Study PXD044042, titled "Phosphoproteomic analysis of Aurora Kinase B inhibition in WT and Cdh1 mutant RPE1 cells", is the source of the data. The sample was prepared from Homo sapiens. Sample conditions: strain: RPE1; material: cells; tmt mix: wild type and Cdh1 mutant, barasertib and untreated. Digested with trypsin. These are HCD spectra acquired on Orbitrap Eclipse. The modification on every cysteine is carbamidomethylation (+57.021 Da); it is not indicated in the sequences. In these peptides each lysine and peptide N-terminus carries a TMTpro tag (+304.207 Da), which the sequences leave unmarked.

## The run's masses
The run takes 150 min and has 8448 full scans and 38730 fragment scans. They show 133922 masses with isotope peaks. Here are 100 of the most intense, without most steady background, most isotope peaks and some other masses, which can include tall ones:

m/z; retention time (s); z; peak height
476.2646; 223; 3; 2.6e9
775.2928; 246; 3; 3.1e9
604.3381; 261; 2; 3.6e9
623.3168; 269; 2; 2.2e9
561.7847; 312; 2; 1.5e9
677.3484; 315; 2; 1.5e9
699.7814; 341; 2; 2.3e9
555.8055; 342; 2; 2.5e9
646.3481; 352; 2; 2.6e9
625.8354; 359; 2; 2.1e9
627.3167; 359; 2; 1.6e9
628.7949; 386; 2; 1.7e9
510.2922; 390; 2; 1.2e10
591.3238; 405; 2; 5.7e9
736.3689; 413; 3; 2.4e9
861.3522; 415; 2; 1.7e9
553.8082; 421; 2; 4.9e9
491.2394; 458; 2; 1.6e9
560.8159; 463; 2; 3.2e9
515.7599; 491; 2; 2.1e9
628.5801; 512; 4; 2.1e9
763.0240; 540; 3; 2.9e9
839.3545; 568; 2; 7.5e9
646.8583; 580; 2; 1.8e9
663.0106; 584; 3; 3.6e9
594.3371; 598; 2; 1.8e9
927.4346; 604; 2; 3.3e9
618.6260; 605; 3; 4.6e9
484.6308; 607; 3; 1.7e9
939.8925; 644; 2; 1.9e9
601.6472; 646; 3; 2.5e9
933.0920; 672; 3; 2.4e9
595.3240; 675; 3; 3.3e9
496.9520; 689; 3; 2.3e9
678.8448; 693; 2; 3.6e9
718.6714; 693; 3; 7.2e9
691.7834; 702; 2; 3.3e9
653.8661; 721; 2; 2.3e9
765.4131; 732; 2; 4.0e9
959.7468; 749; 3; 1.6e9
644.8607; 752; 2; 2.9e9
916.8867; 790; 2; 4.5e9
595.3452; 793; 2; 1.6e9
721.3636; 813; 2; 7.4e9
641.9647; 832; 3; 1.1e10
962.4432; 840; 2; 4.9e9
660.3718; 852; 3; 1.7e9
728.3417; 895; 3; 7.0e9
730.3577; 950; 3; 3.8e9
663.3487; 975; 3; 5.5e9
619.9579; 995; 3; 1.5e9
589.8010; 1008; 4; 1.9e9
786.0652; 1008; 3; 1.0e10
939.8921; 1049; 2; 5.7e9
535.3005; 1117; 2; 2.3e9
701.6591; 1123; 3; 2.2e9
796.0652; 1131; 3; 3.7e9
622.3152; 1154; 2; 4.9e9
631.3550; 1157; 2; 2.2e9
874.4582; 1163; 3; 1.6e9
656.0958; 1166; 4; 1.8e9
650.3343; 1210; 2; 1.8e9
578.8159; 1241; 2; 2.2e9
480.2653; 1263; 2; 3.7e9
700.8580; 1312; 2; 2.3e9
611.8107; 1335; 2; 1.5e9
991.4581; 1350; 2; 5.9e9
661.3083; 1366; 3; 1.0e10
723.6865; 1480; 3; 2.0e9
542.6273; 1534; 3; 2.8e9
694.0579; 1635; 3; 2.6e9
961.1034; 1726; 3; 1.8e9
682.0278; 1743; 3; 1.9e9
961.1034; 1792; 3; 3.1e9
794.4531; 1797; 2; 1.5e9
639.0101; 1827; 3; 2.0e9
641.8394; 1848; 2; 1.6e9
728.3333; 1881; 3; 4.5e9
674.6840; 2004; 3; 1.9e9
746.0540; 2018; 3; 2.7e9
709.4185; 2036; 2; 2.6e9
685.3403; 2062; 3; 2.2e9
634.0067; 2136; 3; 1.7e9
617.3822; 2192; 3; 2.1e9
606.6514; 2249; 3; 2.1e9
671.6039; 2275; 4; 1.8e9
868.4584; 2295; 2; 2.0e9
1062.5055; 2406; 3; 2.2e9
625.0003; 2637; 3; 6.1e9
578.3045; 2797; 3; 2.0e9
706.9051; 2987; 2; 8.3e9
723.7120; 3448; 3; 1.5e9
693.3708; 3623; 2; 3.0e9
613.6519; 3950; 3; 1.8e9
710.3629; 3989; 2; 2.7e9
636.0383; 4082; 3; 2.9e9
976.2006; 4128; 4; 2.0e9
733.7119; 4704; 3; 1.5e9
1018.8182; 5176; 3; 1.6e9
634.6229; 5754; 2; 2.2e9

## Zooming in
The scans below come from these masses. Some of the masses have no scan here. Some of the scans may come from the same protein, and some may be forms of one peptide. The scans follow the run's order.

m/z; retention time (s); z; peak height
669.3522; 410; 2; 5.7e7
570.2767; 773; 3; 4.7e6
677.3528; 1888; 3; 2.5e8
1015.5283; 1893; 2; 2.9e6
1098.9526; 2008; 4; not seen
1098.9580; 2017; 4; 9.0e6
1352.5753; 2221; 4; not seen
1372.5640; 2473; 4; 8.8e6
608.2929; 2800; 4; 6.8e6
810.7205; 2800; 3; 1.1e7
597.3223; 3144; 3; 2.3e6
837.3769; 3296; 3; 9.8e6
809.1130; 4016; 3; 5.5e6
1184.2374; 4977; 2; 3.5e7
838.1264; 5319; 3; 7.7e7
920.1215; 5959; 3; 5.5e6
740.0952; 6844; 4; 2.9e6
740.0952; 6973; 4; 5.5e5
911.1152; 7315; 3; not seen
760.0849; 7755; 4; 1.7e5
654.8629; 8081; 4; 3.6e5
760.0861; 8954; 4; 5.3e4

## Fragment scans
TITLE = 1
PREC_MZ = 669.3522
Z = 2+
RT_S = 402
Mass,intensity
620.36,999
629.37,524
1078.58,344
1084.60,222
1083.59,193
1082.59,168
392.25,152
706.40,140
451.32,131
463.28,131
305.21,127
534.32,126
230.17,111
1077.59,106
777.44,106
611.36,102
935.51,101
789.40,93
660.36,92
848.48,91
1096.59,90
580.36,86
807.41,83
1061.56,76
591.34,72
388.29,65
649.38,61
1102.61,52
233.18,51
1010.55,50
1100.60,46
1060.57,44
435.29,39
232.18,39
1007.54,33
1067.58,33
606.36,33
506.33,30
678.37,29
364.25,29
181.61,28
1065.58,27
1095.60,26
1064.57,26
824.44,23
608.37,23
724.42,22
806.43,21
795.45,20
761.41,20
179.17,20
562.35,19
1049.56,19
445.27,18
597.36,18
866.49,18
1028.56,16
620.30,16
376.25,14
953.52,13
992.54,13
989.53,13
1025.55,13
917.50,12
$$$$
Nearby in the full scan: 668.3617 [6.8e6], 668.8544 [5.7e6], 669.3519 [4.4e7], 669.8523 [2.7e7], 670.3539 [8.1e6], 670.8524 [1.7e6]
Interpreted peaks: y1 +K 451.32, y2 +E 580.36, b1 +S 392.25, b2 +A 463.28, b3 +A 534.32, b4 +G 591.34, y2-H2O 562.35, y3-H3PO4 649.38, y4-H3PO4 706.40, y5-H3PO4 777.44, y6-H3PO4 848.48, b2-H2O 445.27, b5-H3PO4 660.36, b6-H3PO4 789.40, a1 364.25, a2 435.29, a3 506.33, precursor-H3PO4(2+) 620.36, intact tag 305.21
Rank 1: SAAGS(ph)EK (confident, 99%)
Source protein: Transcription elongation factor SPT5 (SUPT5H, O00267)

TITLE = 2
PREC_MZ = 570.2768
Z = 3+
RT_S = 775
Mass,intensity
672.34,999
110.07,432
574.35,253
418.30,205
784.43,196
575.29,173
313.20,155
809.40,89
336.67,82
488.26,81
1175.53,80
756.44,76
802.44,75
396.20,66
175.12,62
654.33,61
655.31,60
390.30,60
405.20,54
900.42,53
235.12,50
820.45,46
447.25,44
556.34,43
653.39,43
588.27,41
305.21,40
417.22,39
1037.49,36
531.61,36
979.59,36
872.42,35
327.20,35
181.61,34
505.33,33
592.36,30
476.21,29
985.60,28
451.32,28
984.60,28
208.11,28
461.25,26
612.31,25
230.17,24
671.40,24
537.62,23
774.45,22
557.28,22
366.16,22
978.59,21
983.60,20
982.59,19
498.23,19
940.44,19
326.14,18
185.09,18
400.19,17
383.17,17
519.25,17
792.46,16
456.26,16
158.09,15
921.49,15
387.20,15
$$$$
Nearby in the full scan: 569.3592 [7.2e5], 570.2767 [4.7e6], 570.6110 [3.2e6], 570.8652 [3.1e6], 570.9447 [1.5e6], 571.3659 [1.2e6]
Interpreted peaks: y1 +R 175.12, y4 +GGQ 417.22, y5 +A 488.26, y6 +S 575.29, y7(2+) +P 336.67, y8 +H 809.40, y8(2+) 405.20, y9 +M 940.44, b1 +I 418.30, b2 +S 505.33, b5 +S(ph)PM 900.42, b6(2+) +H 519.25, y1-NH3 158.09, y4-NH3 400.19, y6-H2O 557.28, y7-NH3 655.31, y8-H2O(2+) 396.20, b3-H3PO4 574.35, b4-H3PO4 671.40, b5-H3PO4 802.44, a1 390.30, a5 872.42, precursor-H3PO4(3+) 537.62, int PS 185.09, int HP 235.12, int PMH 366.16, int PSAGGQ 498.23, H immonium 110.07, intact tag 305.21
Rank 1: ISS(ph)PMHPSAGGQR (confident, 98%)
Source protein: Transcription elongation factor SPT5 (SUPT5H, O00267)

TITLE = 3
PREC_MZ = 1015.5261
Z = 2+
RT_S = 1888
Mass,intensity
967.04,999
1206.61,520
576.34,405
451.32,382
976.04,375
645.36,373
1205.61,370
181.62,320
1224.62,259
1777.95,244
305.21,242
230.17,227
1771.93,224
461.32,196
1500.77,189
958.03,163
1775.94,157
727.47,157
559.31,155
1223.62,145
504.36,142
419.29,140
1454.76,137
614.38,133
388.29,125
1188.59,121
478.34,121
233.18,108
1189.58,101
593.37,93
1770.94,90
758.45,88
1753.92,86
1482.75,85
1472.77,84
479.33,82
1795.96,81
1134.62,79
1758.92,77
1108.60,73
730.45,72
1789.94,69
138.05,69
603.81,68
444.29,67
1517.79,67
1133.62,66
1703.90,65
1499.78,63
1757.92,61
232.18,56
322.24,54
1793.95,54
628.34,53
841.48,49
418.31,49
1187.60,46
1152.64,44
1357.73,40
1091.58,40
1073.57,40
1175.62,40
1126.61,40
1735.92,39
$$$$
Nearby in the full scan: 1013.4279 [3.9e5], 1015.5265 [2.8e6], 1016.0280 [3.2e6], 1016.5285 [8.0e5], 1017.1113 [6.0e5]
Interpreted peaks: y1 +K 451.32, y2 +Y 614.38, y3 +L 727.47, y7 1073.57, b1 +R 461.32, b2 +D 576.34, b2-NH3 559.31, b3-H3PO4 645.36, b4-H3PO4 758.45, b9-H3PO4 1205.61, intact tag 305.21, b9-H3PO4 iso1 1206.61
Rank 1: RDS(ph)LTGSSDLYK (fairly confident, 85%) or RDSLT(ph)GSSDLYK (doubtful, 10%)
Same sequence; the site is what is uncertain.
Source protein: Pumilio homolog 1 (PUM1, Q14671)

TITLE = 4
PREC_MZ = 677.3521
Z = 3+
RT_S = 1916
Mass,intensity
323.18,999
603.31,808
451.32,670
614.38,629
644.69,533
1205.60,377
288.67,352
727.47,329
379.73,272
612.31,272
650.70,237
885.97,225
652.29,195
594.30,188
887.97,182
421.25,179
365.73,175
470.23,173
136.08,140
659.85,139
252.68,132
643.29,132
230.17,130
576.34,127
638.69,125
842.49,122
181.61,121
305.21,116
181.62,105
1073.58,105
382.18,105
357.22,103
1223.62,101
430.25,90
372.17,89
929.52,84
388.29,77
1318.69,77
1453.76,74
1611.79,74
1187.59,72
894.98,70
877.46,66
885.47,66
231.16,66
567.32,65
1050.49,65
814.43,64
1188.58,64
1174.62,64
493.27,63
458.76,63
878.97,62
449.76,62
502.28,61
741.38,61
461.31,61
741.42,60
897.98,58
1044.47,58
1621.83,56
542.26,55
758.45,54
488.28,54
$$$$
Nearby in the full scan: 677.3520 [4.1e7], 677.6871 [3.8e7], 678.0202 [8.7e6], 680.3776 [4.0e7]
Same neutral mass as scan 3, in a different charge state and at about the same time. The peaks in common include scan 3's b1, b2, y1, y2, y3 and y7.
Interpreted peaks: y1 +K 451.32, y2 +Y 614.38, y3 +L 727.47, y4 +D 842.49, y5 +S 929.52, y7 +GS 1073.58, y8 +T 1174.62, b1 +R 461.31, b1(2+) 231.16, b2 +D 576.34, b2(2+) 288.67, b3(2+) +S(ph) 372.17, b9(2+) 652.29, b3-H3PO4(2+) 323.18, b4-H3PO4 758.45, b4-H3PO4(2+) 379.73, b5-H3PO4(2+) 430.25, b5-H2O(2+) 470.23, b6-H3PO4(2+) 458.76, b7-H3PO4(2+) 502.28, b7-H2O(2+) 542.26, b9-H3PO4 1205.60, b9-H3PO4(2+) 603.31, b9-H2O(2+) 643.29, b10-H3PO4 1318.69, b10-H3PO4(2+) 659.85, b11-H3PO4(2+) 741.38, precursor-H3PO4(3+) 644.69, Y immonium 136.08, intact tag 305.21
Rank 1: RDS(ph)LTGSSDLYK (confident, 99%)
Source protein: Pumilio homolog 1 (PUM1, Q14671)

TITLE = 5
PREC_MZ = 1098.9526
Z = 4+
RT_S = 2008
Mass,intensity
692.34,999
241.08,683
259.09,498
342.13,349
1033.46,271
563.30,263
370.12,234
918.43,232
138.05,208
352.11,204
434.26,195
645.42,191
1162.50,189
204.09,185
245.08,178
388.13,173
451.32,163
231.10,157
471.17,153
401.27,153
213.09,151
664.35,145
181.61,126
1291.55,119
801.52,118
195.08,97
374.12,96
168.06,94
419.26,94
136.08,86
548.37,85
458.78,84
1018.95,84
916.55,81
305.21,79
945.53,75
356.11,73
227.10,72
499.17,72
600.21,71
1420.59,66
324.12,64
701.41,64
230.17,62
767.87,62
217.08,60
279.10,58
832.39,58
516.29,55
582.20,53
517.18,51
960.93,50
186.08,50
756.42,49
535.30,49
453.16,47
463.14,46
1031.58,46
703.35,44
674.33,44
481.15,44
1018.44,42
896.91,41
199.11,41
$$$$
Interpreted peaks: y1 +K 451.32, y2 +P 548.37, y3 +P 645.42, y4 +R 801.52, y4(2+) 401.27, y5 +D 916.55, y5(2+) 458.78, y6 +D 1031.58, y6(2+) 516.29, y13(2+) 960.93, y14(2+) +D 1018.44, b1 +E 434.26, b2 +E 563.30, b3 +E 692.34, b5 +PE 918.43, b6 +D 1033.46, b7 +E 1162.50, b8 +E 1291.55, b9 +E 1420.59, b3-H2O 674.33, a2 535.30, a3 664.35, int EP-CO 199.11, int ED-CO 217.08, int EP 227.10, int EE-CO 231.10, int EE-H2O 241.08, int ED 245.08, int EE 259.09, int YD 279.10, int PED-H2O 324.12, int PED 342.13, int EDE-H2O 356.11, int EEE-H2O 370.12, int EDE 374.12, int EEE 388.13, int EPED 471.17, int EEEE 517.18, int PEDEE 600.21, Y immonium 136.08, intact tag 305.21, y14(2+) iso1 1018.95
Rank 1: EEEPEDEEEEEEEEEYDEEEEEEDDDRPPK (confident, 99%)
Source protein: Transcription elongation factor SPT5 (SUPT5H, O00267)

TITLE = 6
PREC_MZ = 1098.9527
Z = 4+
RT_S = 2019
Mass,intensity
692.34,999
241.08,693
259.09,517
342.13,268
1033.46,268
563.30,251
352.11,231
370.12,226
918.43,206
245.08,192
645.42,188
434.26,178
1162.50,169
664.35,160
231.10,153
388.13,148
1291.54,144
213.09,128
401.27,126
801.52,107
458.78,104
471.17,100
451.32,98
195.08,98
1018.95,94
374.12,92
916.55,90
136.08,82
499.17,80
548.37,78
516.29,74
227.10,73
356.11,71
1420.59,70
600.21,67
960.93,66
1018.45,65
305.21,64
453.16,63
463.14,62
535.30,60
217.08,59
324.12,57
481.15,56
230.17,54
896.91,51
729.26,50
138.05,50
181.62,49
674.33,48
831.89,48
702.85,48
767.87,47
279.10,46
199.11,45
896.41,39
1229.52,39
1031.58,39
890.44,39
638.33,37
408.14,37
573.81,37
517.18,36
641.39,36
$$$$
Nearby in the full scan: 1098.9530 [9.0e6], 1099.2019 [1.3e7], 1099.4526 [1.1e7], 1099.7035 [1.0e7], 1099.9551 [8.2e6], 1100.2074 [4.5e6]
The same precursor as scan 5 and at about the same time. The peaks in common include that scan's y4, y4(2+), y5, y5(2+), y6, y6(2+), y13(2+) and y14(2+).
Interpreted peaks: y1 +K 451.32, y2 +P 548.37, y3 +P 645.42, y4 +R 801.52, y4(2+) 401.27, y5 +D 916.55, y5(2+) 458.78, y6 +D 1031.58, y6(2+) 516.29, y7(2+) +D 573.81, y8(2+) +E 638.33, y9(2+) +E 702.85, y11(2+) +EE 831.89, y12(2+) +E 896.41, y13(2+) +E 960.93, y14(2+) +D 1018.45, b1 +E 434.26, b2 +E 563.30, b3 +E 692.34, b5 +PE 918.43, b6 +D 1033.46, b7 +E 1162.50, b8 +E 1291.54, b9 +E 1420.59, b3-H2O 674.33, a2 535.30, a3 664.35, a5 890.44, int EP-CO 199.11, int ED-CO 217.08, int EP 227.10, int EE-CO 231.10, int EE-H2O 241.08, int ED 245.08, int EE 259.09, int YD 279.10, int PED-H2O 324.12, int PED 342.13, int EDE-H2O 356.11, int EEE-H2O 370.12, int EDE 374.12, int EEE 388.13, int EYD 408.14, int EPED 471.17, int EEEE 517.18, int PEDEE 600.21, int PEDEEE 729.26, Y immonium 136.08, intact tag 305.21, y12(2+) iso1 896.91, y14(2+) iso1 1018.95
Rank 1: EEEPEDEEEEEEEEEYDEEEEEEDDDRPPK (confident, 99%)
Source protein: Transcription elongation factor SPT5 (SUPT5H, O00267)

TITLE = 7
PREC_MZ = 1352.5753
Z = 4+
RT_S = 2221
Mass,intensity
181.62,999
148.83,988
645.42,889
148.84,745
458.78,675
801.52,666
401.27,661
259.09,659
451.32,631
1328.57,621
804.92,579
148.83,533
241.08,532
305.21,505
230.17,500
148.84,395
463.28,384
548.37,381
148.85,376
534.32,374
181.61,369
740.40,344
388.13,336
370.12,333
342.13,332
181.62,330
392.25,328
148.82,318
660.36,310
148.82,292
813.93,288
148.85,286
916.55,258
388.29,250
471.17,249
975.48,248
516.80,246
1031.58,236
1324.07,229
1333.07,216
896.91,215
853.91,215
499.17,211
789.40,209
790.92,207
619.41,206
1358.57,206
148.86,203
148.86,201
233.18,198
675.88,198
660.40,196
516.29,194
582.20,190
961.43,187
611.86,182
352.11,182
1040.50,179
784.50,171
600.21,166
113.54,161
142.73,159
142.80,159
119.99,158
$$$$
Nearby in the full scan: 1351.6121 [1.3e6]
Compared with scan 1, the neutral mass is about 4069.58 Da heavier. The peaks in common include scan 1's b1, b2, b3 and y1.
Interpreted peaks: y1 +K 451.32, y2 +P 548.37, y3 +P 645.42, y4 +R 801.52, y4(2+) 401.27, y5 +D 916.55, y5(2+) 458.78, y6 +D 1031.58, y6(2+) 516.29, b1 +S 392.25, b2 +A 463.28, b3 +A 534.32, b10(2+) 853.91, y4-NH3 784.50, b5-H3PO4 660.36, b8-H3PO4(2+) 675.88, b9-H3PO4(2+) 740.40, b10-H3PO4(2+) 804.92, b13-H3PO4(2+) 975.48, int PED 342.13, int EEE-H2O 370.12, int EEE 388.13, int EPED 471.17, int PEDEE 600.21, intact tag 305.21, y6(2+) iso1 516.80
Rank 1: SAAGS(ph)EKEEEPEDEEEEEEEEEYDEEEEEEDDDRPPK (fairly confident, 90%)
Source protein: Transcription elongation factor SPT5 (SUPT5H, O00267)

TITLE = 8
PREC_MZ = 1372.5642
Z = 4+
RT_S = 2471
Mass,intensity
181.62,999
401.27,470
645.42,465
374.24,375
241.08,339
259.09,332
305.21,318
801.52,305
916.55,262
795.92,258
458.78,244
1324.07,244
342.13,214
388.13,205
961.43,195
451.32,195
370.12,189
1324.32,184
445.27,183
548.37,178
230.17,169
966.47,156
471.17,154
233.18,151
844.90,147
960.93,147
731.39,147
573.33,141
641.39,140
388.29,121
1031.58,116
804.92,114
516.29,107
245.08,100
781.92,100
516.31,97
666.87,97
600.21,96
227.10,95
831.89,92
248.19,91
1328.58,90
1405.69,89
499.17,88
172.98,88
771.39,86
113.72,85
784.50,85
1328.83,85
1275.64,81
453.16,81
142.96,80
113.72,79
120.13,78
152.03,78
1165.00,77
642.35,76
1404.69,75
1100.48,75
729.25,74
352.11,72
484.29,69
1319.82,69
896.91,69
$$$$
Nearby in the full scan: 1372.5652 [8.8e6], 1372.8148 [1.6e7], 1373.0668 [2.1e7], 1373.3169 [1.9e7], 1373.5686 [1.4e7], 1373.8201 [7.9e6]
Compared with scan 7, the neutral mass is about 79.96 Da heavier. The peaks in common include scan 7's y2, y3, y4, y4(2+), y5, y5(2+), y6 and y6(2+).
Interpreted peaks: y1 +K 451.32, y2 +P 548.37, y3 +P 645.42, y4 +R 801.52, y4(2+) 401.27, y5 +D 916.55, y5(2+) 458.78, y6 +D 1031.58, y6(2+) 516.29, y8 +ED 1275.64, y9 +E 1404.69, y11(2+) +EE 831.89, y13(2+) +EE 960.93, y4-NH3 784.50, b2-H3PO4 445.27, b3-H3PO4 516.31, b4-H3PO4 573.33, b10-H3PO4(2+) 844.90, int PED 342.13, int EEE-H2O 370.12, int EEE 388.13, int EPED 471.17, int PEDEE 600.21, int PEDEEE 729.25, intact tag 305.21, y13(2+) iso1 961.43, y9 iso1 1405.69
Rank 1: S(ph)AAGS(ph)EKEEEPEDEEEEEEEEEYDEEEEEEDDDRPPK (leaning, 75%) or S(ph)AAGSEKEEEPEDEEEEEEEEEY(ph)DEEEEEEDDDRPPK (doubtful, 15%)
Same sequence; the site is what is uncertain.
Source protein: Transcription elongation factor SPT5 (SUPT5H, O00267)

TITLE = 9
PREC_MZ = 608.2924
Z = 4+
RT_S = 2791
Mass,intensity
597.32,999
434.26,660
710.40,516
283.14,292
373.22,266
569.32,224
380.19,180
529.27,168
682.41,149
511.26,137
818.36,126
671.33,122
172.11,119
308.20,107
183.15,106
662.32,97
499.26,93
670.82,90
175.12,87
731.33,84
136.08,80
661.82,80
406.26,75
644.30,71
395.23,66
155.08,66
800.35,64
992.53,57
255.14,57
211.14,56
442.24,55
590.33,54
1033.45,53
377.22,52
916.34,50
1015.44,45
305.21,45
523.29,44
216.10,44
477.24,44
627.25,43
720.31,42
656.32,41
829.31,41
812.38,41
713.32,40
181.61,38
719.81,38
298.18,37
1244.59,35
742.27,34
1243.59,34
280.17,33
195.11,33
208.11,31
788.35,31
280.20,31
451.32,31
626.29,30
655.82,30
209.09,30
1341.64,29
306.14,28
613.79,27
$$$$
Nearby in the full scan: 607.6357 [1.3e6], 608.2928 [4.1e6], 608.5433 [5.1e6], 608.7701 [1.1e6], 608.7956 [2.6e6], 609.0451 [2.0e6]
Interpreted peaks: y1 +R 175.12, y3 +PT 373.22, y5 +SS(ph) 627.25, y6 +D 742.27, y7 +S 829.31, y8 +S 916.34, y13(2+) 719.81, b1 +E 434.26, b2 +Y 597.32, b3 +I 710.40, b6 +PGQ 992.53, y4-H3PO4 442.24, y5-H3PO4 529.27, y6-H3PO4 644.30, y7-H3PO4 731.33, y8-H3PO4 818.36, y10-H3PO4 1033.45, y12-H3PO4 1243.59, y13-H3PO4(2+) 670.82, a1 406.26, a2 569.32, a3 682.41, int PG 155.08, int IP-CO 183.15, int PP 195.11, int IP 211.14, int SQ 216.10, int PLS-H2O 280.17, int PGQ 283.14, int PLS 298.18, int PPL 308.20, int PGQP 380.19, int PPLS 395.23, int PGQPP 477.24, int PPLSQ 523.29, int PGQPPL 590.33, Y immonium 136.08, intact tag 305.21, y13-H3PO4(2+) iso1 671.33, y13(2+) iso1 720.31, y12-H3PO4 iso1 1244.59
Rank 1: EYIPGQPPLSQSSDSS(ph)PTR (fairly confident, 95%)
Source protein: Bifunctional glutamate/proline--tRNA ligase (EPRS1, P07814)

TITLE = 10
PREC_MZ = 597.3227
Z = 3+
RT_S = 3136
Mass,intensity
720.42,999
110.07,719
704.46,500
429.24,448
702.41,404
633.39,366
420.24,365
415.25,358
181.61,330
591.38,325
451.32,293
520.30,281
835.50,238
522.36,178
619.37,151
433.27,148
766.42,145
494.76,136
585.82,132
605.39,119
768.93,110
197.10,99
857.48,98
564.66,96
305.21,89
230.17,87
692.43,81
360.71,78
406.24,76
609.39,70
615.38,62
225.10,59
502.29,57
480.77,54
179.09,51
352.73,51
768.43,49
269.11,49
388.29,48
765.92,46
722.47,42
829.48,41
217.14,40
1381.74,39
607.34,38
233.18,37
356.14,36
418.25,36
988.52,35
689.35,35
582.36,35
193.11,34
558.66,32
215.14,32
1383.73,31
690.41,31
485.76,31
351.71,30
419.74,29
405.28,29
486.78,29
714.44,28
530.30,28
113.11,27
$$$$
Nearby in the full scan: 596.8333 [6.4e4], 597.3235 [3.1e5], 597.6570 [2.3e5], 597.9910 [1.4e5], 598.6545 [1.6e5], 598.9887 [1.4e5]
Interpreted peaks: y1 +K 451.32, y2 +A 522.36, y3 +S(ph) 689.35, b1 +Q 433.27, b2 +S 520.30, b3 +L 633.39, b4 +S 720.42, b5 +H 857.48, b5(2+) 429.24, b6 +M 988.52, b6(2+) 494.76, y3-H3PO4 591.38, y4-H3PO4 704.46, y4-H3PO4(2+) 352.73, y5-H3PO4 835.50, y5-H3PO4(2+) 418.25, y6-H3PO4(2+) 486.78, y7-H3PO4(2+) 530.30, b2-H2O 502.29, b3-H2O 615.38, b4-H2O 702.41, b5-H2O(2+) 420.24, b6-H2O(2+) 485.76, b8-H3PO4(2+) 585.82, a1 405.28, a3 605.39, a4 692.43, a5 829.48, precursor-H3PO4(3+) 564.66, int SH-CO 197.10, int SH 225.10, int HM 269.11, int SHM 356.14, H immonium 110.07, intact tag 305.21
Rank 1: QSLSHMLS(ph)AK (confident, 99%)
Source protein: Coatomer subunit beta (COPB1, P53618)

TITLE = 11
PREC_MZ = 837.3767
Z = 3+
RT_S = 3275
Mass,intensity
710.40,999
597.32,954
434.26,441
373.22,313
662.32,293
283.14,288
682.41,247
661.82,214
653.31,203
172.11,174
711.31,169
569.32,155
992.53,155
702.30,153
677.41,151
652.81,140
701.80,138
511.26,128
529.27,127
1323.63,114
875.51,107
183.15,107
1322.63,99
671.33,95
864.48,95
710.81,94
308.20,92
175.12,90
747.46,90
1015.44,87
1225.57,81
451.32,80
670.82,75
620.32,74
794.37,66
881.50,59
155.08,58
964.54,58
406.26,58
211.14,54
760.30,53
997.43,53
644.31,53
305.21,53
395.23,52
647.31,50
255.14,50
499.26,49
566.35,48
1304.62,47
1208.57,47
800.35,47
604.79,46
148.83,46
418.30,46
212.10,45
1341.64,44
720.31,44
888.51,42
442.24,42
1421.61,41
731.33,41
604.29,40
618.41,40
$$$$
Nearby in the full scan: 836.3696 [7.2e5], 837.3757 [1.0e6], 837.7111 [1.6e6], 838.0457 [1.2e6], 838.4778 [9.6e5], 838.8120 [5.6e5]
Against scan 9, the neutral mass is about 79.97 Da heavier. The peaks in common include that scan's b1, b2, b3, b6, y1 and y3.
Interpreted peaks: y1 +R 175.12, y3 +PT 373.22, b1 +E 434.26, b2 +Y 597.32, b3 +I 710.40, b5 +PG 864.48, b6 +Q 992.53, y4-H3PO4 442.24, y5-H3PO4 529.27, y7-H3PO4 731.33, y13-H3PO4(2+) 710.81, a1 406.26, a2 569.32, a3 682.41, a6 964.54, int PG 155.08, int IP-CO 183.15, int IP 211.14, int PGQ 283.14, int PPL 308.20, int PPLS 395.23, intact tag 305.21
Rank 1: EYIPGQPPLSQS(ph)SDSS(ph)PTR (leaning, 65%) or EYIPGQPPLS(ph)QSSDSS(ph)PTR (doubtful, 25%)
Same sequence; the site is what is uncertain.
Source protein: Bifunctional glutamate/proline--tRNA ligase (EPRS1, P07814)

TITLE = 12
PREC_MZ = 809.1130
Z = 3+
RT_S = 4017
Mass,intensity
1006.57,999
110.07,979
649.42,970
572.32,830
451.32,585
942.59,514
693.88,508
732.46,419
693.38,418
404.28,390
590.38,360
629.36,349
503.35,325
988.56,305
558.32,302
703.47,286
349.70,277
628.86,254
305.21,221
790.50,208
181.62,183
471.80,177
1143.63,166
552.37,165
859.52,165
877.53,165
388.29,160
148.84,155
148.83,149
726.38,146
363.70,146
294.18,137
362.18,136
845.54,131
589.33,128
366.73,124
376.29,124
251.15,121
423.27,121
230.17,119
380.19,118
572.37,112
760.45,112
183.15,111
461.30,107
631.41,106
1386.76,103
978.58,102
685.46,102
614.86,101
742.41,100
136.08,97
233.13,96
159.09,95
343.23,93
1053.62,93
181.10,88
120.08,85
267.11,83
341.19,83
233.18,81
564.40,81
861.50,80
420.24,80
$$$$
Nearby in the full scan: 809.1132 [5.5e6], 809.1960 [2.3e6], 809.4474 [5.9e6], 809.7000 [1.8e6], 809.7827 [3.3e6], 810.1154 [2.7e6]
Interpreted peaks: y1 +K 451.32, y2 +T 552.37, y3 +P 649.42, b1 +V 404.28, b2 +V 503.35, b3 +S 590.38, b4 +I 703.47, b5 +S 790.50, b6 +S 877.53, b7 +E 1006.57, b8 +H 1143.63, b8(2+) 572.32, b9(2+) +L 628.86, b10(2+) +E 693.38, y3-H2O 631.41, y4-H3PO4 732.46, y4-H3PO4(2+) 366.73, y5-H3PO4 845.54, y5-H3PO4(2+) 423.27, y6-H3PO4 942.59, y6-H3PO4(2+) 471.80, b3-H2O 572.37, b4-H2O 685.46, b6-H2O 859.52, b7-H2O 988.56, a1 376.29, a7 978.58, int HL 251.15, int EH 267.11, int EHL-H2O 362.18, int EHL 380.19, H immonium 110.07, intact tag 305.21, b9(2+) iso1 629.36, b10(2+) iso1 693.88
Rank 1: VVSISSEHLEPIT(ph)PTK (confident, 99%)
Source protein: Transcription elongation factor SPT5 (SUPT5H, O00267)

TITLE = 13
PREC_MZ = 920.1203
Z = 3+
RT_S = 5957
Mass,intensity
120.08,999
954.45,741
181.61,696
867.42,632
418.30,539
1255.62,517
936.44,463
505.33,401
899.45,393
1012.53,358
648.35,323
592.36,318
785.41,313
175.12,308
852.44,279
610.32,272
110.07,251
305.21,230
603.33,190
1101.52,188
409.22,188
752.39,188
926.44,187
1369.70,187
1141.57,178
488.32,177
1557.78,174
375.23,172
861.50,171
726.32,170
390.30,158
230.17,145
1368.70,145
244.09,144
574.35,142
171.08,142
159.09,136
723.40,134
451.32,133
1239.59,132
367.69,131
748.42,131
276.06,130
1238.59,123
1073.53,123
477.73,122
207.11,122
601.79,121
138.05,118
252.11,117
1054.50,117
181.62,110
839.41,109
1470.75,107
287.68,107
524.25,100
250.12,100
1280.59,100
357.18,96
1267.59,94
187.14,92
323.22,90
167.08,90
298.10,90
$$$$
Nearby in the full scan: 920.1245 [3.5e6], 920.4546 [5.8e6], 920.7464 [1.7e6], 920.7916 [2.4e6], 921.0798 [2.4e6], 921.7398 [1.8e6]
Interpreted peaks: y1 +R 175.12, y3 +SL 375.23, y4 +L 488.32, y5 +C 648.35, y6 +H 785.41, y7 +N 899.45, y8 +L 1012.53, y9 +E 1141.57, y10 +N 1255.62, y11 +I 1368.70, b1 +L 418.30, b2 +S 505.33, b3 +S 592.36, b4 +C 752.39, b5 +D 867.42, b6 +S 954.45, b7 +F 1101.52, y10-NH3 1238.59, b3-H2O 574.35, b6-H2O 936.44, a1 390.30, a7 1073.53, int NE 244.09, int NH 252.11, int CD 276.06, int HC 298.10, int INE 357.18, H immonium 110.07, F immonium 120.08, intact tag 305.21, y10-NH3 iso1 1239.59, y11 iso1 1369.70
Rank 1: LSSCDSFTSTINELNHCLSLR (confident, 99%)
Source protein: Bifunctional glutamate/proline--tRNA ligase (EPRS1, P07814)

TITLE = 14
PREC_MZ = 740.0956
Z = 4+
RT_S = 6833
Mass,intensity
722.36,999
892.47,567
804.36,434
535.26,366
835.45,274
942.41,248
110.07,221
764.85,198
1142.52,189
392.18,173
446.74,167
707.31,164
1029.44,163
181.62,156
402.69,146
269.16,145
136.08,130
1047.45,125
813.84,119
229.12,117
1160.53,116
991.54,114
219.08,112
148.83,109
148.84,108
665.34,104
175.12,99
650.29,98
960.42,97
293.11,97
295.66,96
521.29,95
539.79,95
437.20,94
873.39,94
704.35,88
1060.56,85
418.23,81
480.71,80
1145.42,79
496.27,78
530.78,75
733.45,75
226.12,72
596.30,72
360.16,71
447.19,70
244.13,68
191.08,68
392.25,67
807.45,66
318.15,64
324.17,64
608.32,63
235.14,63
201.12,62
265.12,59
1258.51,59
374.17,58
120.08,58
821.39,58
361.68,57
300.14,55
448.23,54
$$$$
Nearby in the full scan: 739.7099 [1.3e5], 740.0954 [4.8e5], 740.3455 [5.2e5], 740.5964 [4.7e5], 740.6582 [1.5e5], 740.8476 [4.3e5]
Interpreted peaks: y1 +R 175.12, y3 +CL 448.23, y4 +S 535.26, y5 +D 650.29, y6 +G 707.31, y7 +P 804.36, y7(2+) 402.69, y10 +SSS(ph) 1145.42, y11 +L 1258.51, b1 +S 392.25, b2 +E 521.29, b3 +S 608.32, b4 +G 665.34, b5 +G 722.36, b6 +L 835.45, b7 +G 892.47, b8 +V 991.54, y8-H3PO4 873.39, y8-H3PO4(2+) 437.20, y9-H3PO4 960.42, y9-H3PO4(2+) 480.71, y10-H3PO4 1047.45, y11-H3PO4 1160.53, b5-H2O 704.35, b9-H2O 1060.56, a6 807.45, int SM-CO 191.08, int LS 201.12, int SM 219.08, int GVS-H2O 226.12, int VE 229.12, int GVS 244.13, int EY-CO 265.12, int EY 293.11, int VSM-H2O 300.14, int VSM 318.15, int MVE 360.16, int VEY-H2O 374.17, int VEY 392.18, int SMVE 447.19, Y immonium 136.08
Rank 1: SESGGLGVSMVEYVLSSS(ph)PGDSCLR (confident, 99%)
Source protein: Pumilio homolog 1 (PUM1, Q14671)

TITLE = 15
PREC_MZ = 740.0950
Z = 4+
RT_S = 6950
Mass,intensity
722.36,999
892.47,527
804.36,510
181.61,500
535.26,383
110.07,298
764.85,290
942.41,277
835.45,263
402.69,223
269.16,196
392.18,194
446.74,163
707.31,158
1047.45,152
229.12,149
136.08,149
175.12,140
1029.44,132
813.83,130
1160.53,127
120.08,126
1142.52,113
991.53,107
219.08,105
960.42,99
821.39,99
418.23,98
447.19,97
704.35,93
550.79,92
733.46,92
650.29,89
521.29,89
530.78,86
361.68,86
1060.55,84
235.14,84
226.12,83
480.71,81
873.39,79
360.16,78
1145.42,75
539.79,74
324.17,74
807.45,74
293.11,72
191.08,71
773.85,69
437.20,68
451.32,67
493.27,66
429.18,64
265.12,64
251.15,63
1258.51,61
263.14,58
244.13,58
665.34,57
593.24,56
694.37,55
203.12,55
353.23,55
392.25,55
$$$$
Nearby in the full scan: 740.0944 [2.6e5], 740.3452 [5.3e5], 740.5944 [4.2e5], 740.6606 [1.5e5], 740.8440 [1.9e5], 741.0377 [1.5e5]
The same precursor as scan 14, but 2 min later. The peaks in common include that scan's y1, y4, y5, y6, y7, y7(2+), y10 and y11.
Interpreted peaks: y1 +R 175.12, y4 +SCL 535.26, y5 +D 650.29, y6 +G 707.31, y7 +P 804.36, y7(2+) 402.69, y10 +SSS(ph) 1145.42, y11 +L 1258.51, b1 +S 392.25, b2 +E 521.29, b4 +SG 665.34, b5 +G 722.36, b6 +L 835.45, b7 +G 892.47, b8 +V 991.53, y8-H3PO4 873.39, y8-H3PO4(2+) 437.20, y9-H3PO4 960.42, y9-H3PO4(2+) 480.71, y10-H3PO4 1047.45, y11-H3PO4 1160.53, b5-H2O 704.35, b9-H2O 1060.55, a5 694.37, a6 807.45, int SM-CO 191.08, int SM 219.08, int GVS-H2O 226.12, int VE 229.12, int YV-CO 235.14, int GVS 244.13, int YV 263.14, int EY-CO 265.12, int EY 293.11, int MVE 360.16, int VEY 392.18, int SMVE 447.19, Y immonium 136.08
Rank 1: SESGGLGVSMVEYVLSSS(ph)PGDSCLR (confident, 99%)
Source protein: Pumilio homolog 1 (PUM1, Q14671)

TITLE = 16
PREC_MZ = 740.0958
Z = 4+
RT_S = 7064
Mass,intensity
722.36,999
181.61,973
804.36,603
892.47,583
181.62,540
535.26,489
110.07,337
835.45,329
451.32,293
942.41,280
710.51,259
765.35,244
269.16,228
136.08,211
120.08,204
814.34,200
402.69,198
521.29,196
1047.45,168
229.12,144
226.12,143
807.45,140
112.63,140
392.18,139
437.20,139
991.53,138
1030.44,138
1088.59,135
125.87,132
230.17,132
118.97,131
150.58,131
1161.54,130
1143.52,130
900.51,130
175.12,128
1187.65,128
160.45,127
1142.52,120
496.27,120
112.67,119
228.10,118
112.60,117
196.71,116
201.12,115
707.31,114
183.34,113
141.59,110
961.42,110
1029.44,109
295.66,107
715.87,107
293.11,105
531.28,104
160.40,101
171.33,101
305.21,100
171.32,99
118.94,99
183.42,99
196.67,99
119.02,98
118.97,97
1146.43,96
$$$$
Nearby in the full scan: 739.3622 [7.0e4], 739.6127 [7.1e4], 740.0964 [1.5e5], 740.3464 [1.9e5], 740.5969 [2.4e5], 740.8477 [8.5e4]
Same precursor as scan 14, but 4 min later. Shared peaks include scan 14's b6, b7, b8, y1, y4, y6, y7 and y7(2+).
Interpreted peaks: y1 +R 175.12, y4 +SCL 535.26, y6 +GD 707.31, y7 +P 804.36, y7(2+) 402.69, b2 +SE 521.29, b5 +SGG 722.36, b6 +L 835.45, b7 +G 892.47, b8 +V 991.53, y8-H3PO4(2+) 437.20, y10-H3PO4 1047.45, a6 807.45, int VEY 392.18, Y immonium 136.08, intact tag 305.21
Rank 1: SESGGLGVSMVEYVLSSS(ph)PGDSCLR (fairly confident, 85%)
Source protein: Pumilio homolog 1 (PUM1, Q14671)

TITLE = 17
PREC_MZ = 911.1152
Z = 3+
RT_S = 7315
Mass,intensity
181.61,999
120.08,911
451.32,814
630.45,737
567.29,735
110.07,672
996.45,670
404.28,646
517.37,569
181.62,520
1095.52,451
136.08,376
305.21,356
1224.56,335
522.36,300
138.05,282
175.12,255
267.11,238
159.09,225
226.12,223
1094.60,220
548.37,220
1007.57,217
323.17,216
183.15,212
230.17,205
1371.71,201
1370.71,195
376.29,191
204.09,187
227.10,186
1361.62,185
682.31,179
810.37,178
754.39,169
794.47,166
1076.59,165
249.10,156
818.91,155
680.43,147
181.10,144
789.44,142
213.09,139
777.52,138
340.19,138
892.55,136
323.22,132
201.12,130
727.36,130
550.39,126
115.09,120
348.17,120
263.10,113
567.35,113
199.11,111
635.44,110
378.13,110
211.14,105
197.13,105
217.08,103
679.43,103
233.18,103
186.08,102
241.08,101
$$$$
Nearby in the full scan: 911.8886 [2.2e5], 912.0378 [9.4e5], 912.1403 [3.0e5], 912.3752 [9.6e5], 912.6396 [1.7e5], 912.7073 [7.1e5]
Interpreted peaks: y1 +R 175.12, y5 567.29, y6 +D 682.31, y7 +Q 810.37, y8 +W 996.45, y9 +V 1095.52, y10 +E 1224.56, y11 +H 1361.62, b1 +V 404.28, b2 +L 517.37, b3 +I 630.45, b4 +F 777.52, b5 +D 892.55, b6 +D 1007.57, b7 +S 1094.60, b9 +FE 1370.71, b10(2+) +H 754.39, b11(2+) +E 818.91, b7-H2O 1076.59, a1 376.29, int EH-H2O 249.10, int FD 263.10, int EH 267.11, int FDD 378.13, H immonium 110.07, F immonium 120.08, W immonium 159.09, intact tag 305.21, b9 iso1 1371.71
Rank 1: VLIFDDSFEHEVWQDASSFR (confident, 99%)
Source protein: Aspartyl/asparaginyl beta-hydroxylase (ASPH, Q12797)

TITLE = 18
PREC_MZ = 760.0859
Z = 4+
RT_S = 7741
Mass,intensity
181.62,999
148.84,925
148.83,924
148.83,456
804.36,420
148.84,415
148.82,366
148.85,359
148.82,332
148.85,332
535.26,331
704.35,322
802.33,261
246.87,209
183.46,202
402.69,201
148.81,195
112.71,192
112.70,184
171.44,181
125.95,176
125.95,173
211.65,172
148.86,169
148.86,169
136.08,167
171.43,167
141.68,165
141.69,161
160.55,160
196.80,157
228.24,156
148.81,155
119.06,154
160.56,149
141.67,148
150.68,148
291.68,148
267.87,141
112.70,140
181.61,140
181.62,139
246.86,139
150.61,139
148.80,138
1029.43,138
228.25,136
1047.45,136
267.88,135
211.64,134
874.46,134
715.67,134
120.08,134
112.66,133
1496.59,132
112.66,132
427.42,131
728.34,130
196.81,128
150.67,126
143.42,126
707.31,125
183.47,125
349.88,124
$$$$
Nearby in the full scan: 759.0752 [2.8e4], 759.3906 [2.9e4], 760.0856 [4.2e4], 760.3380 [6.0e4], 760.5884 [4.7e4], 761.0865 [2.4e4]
Interpreted peaks: y4 535.26, y6 +GD 707.31, y7 +P 804.36, y7(2+) 402.69, b5 802.33, y10-H3PO4 1047.45, b5-H3PO4 704.35, b7-H3PO4 874.46, Y immonium 136.08
Rank 1: SES(ph)GGLGVSMVEYVLSSS(ph)PGDSCLR (doubtful, 30%) or SES(ph)GGLGVSMVEYVLS(ph)SSPGDSCLR (doubtful, 25%) or SES(ph)GGLGVSMVEYVLSS(ph)SPGDSCLR (doubtful, 10%) or S(ph)ESGGLGVSMVEYVLSSS(ph)PGDSCLR (doubtful, 10%)
Same sequence; the site is what is uncertain.
Source protein: Pumilio homolog 1 (PUM1, Q14671), if the peptide is right

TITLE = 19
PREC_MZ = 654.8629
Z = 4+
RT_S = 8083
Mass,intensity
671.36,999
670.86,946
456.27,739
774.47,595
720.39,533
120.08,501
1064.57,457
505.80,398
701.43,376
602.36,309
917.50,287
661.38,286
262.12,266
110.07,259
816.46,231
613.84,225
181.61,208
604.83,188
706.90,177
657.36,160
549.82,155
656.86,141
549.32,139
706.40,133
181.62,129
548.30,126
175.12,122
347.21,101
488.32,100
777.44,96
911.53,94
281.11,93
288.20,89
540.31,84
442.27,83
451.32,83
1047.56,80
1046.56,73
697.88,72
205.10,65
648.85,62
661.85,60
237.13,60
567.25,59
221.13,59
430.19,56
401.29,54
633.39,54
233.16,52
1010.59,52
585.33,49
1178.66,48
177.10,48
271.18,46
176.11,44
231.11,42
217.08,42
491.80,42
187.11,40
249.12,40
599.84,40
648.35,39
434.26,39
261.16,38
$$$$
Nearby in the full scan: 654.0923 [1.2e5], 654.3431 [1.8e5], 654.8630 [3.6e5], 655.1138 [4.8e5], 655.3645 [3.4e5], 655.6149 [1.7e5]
Interpreted peaks: y1 +R 175.12, y2 +L 288.20, y3 +I 401.29, y4 +S 488.32, y5 +N 602.36, y6 +V 701.43, y7 +D 816.46, y8 +T 917.50, y9 +F 1064.57, b1 +E 434.26, b2 +N 548.30, b3 +I 661.38, b4 +L 774.47, b5 +H 911.53, b5(2+) 456.27, b6 +V 1010.59, b6(2+) 505.80, b7(2+) +S 549.32, b8(2+) +E 613.84, b9(2+) +N 670.86, b10(2+) +V 720.39, y2-NH3 271.18, y5-NH3 585.33, y9-H2O 1046.56, b7-H2O(2+) 540.31, b8-H2O(2+) 604.83, b9-H2O(2+) 661.85, a3 633.39, int VS 187.11, int SE 217.08, int FT-CO 221.13, int FT-H2O 231.11, int IF-CO 233.16, int HV 237.13, int FT 249.12, int IF 261.16, int VSEN 430.19, H immonium 110.07, F immonium 120.08, b7(2+) iso1 549.82, b9(2+) iso1 671.36, y9-H2O iso1 1047.56
Rank 1: ENILHVSENVIFTDVNSILR (confident, 99%)
Source protein: Bifunctional glutamate/proline--tRNA ligase (EPRS1, P07814)

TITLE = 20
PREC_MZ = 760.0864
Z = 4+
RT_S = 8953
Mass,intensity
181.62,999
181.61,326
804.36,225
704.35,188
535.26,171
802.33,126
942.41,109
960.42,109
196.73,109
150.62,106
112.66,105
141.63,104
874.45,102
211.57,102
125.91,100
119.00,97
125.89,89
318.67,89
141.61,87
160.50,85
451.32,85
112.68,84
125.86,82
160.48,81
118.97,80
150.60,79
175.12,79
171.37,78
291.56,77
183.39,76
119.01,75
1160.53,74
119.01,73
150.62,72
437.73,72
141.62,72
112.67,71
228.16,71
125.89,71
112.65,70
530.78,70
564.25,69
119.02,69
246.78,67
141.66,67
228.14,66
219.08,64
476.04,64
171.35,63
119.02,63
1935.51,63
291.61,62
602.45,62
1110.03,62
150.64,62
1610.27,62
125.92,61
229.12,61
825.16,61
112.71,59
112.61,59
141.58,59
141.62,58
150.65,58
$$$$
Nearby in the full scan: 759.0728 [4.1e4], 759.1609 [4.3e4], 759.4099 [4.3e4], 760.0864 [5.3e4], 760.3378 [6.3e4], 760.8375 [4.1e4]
Interpreted peaks: y1 +R 175.12, y4 +SCL 535.26, y7 +PGD 804.36, b5 802.33, y9-H3PO4 960.42, y11-H3PO4 1160.53, b5-H3PO4 704.35, b7-H3PO4 874.45
Rank 1: SES(ph)GGLGVSMVEYVLSSS(ph)PGDSCLR (tentative, 45%) or S(ph)ESGGLGVSMVEYVLSSS(ph)PGDSCLR (doubtful, 15%) or SES(ph)GGLGVSMVEYVLSS(ph)SPGDSCLR (doubtful, 15%) or S(ph)ESGGLGVSMVEYVLSS(ph)SPGDSCLR (doubtful, 5%)
Same sequence; the site is what is uncertain.
Source protein: Pumilio homolog 1 (PUM1, Q14671)

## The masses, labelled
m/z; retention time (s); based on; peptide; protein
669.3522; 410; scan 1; SAAGS(ph)EK; SUPT5H
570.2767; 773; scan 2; ISS(ph)PMHPSAGGQR; SUPT5H
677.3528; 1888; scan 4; RDS(ph)LTGSSDLYK; PUM1
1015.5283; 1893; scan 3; RDS(ph)LTGSSDLYK (site uncertain); PUM1
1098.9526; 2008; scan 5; EEEPEDEEEEEEEEEYDEEEEEEDDDRPPK; SUPT5H
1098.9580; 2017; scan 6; EEEPEDEEEEEEEEEYDEEEEEEDDDRPPK; SUPT5H
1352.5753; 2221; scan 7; SAAGS(ph)EKEEEPEDEEEEEEEEEYDEEEEEEDDDRPPK; SUPT5H
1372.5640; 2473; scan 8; S(ph)AAGS(ph)EKEEEPEDEEEEEEEEEYDEEEEEEDDDRPPK (site uncertain); SUPT5H
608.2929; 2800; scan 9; EYIPGQPPLSQSSDSS(ph)PTR; EPRS1
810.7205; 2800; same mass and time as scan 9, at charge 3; EYIPGQPPLSQSSDSS(ph)PTR; EPRS1
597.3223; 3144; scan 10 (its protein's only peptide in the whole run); QSLSHMLS(ph)AK; COPB1 (rests on one peptide)
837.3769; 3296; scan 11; EYIPGQPPLSQS(ph)SDSS(ph)PTR (site uncertain); EPRS1
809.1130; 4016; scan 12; VVSISSEHLEPIT(ph)PTK; SUPT5H
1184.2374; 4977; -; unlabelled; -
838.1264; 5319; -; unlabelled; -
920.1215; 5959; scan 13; LSSCDSFTSTINELNHCLSLR; EPRS1
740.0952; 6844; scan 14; SESGGLGVSMVEYVLSSS(ph)PGDSCLR; PUM1
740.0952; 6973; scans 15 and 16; SESGGLGVSMVEYVLSSS(ph)PGDSCLR; PUM1
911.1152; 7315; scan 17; VLIFDDSFEHEVWQDASSFR; ASPH
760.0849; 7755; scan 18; SES(ph)GGLGVSMVEYVLSSS(ph)PGDSCLR (only a guess); PUM1, if the peptide is right
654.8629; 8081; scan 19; ENILHVSENVIFTDVNSILR; EPRS1
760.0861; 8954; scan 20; SES(ph)GGLGVSMVEYVLSSS(ph)PGDSCLR (site uncertain); PUM1

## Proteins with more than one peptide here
- Scans 1, 2, 5, 6, 7, 8 and 12: 5 peptides of Transcription elongation factor SPT5 (SUPT5H, O00267). These scans cover residues 32-68, 669-681 and 1022-1037 of its 1087 residues.
- Scans 3, 4, 14, 15, 16 and 20: 2 peptides of Pumilio homolog 1 (PUM1, Q14671). These scans cover residues 212-236 and 707-718 of its 1186 residues. Scan 18 may belong here too.
- Scans 9, 11, 13 and 19: 3 peptides of Bifunctional glutamate/proline--tRNA ligase (EPRS1, P07814). These scans cover residues 37-56, 89-109 and 871-889 of its 1512 residues.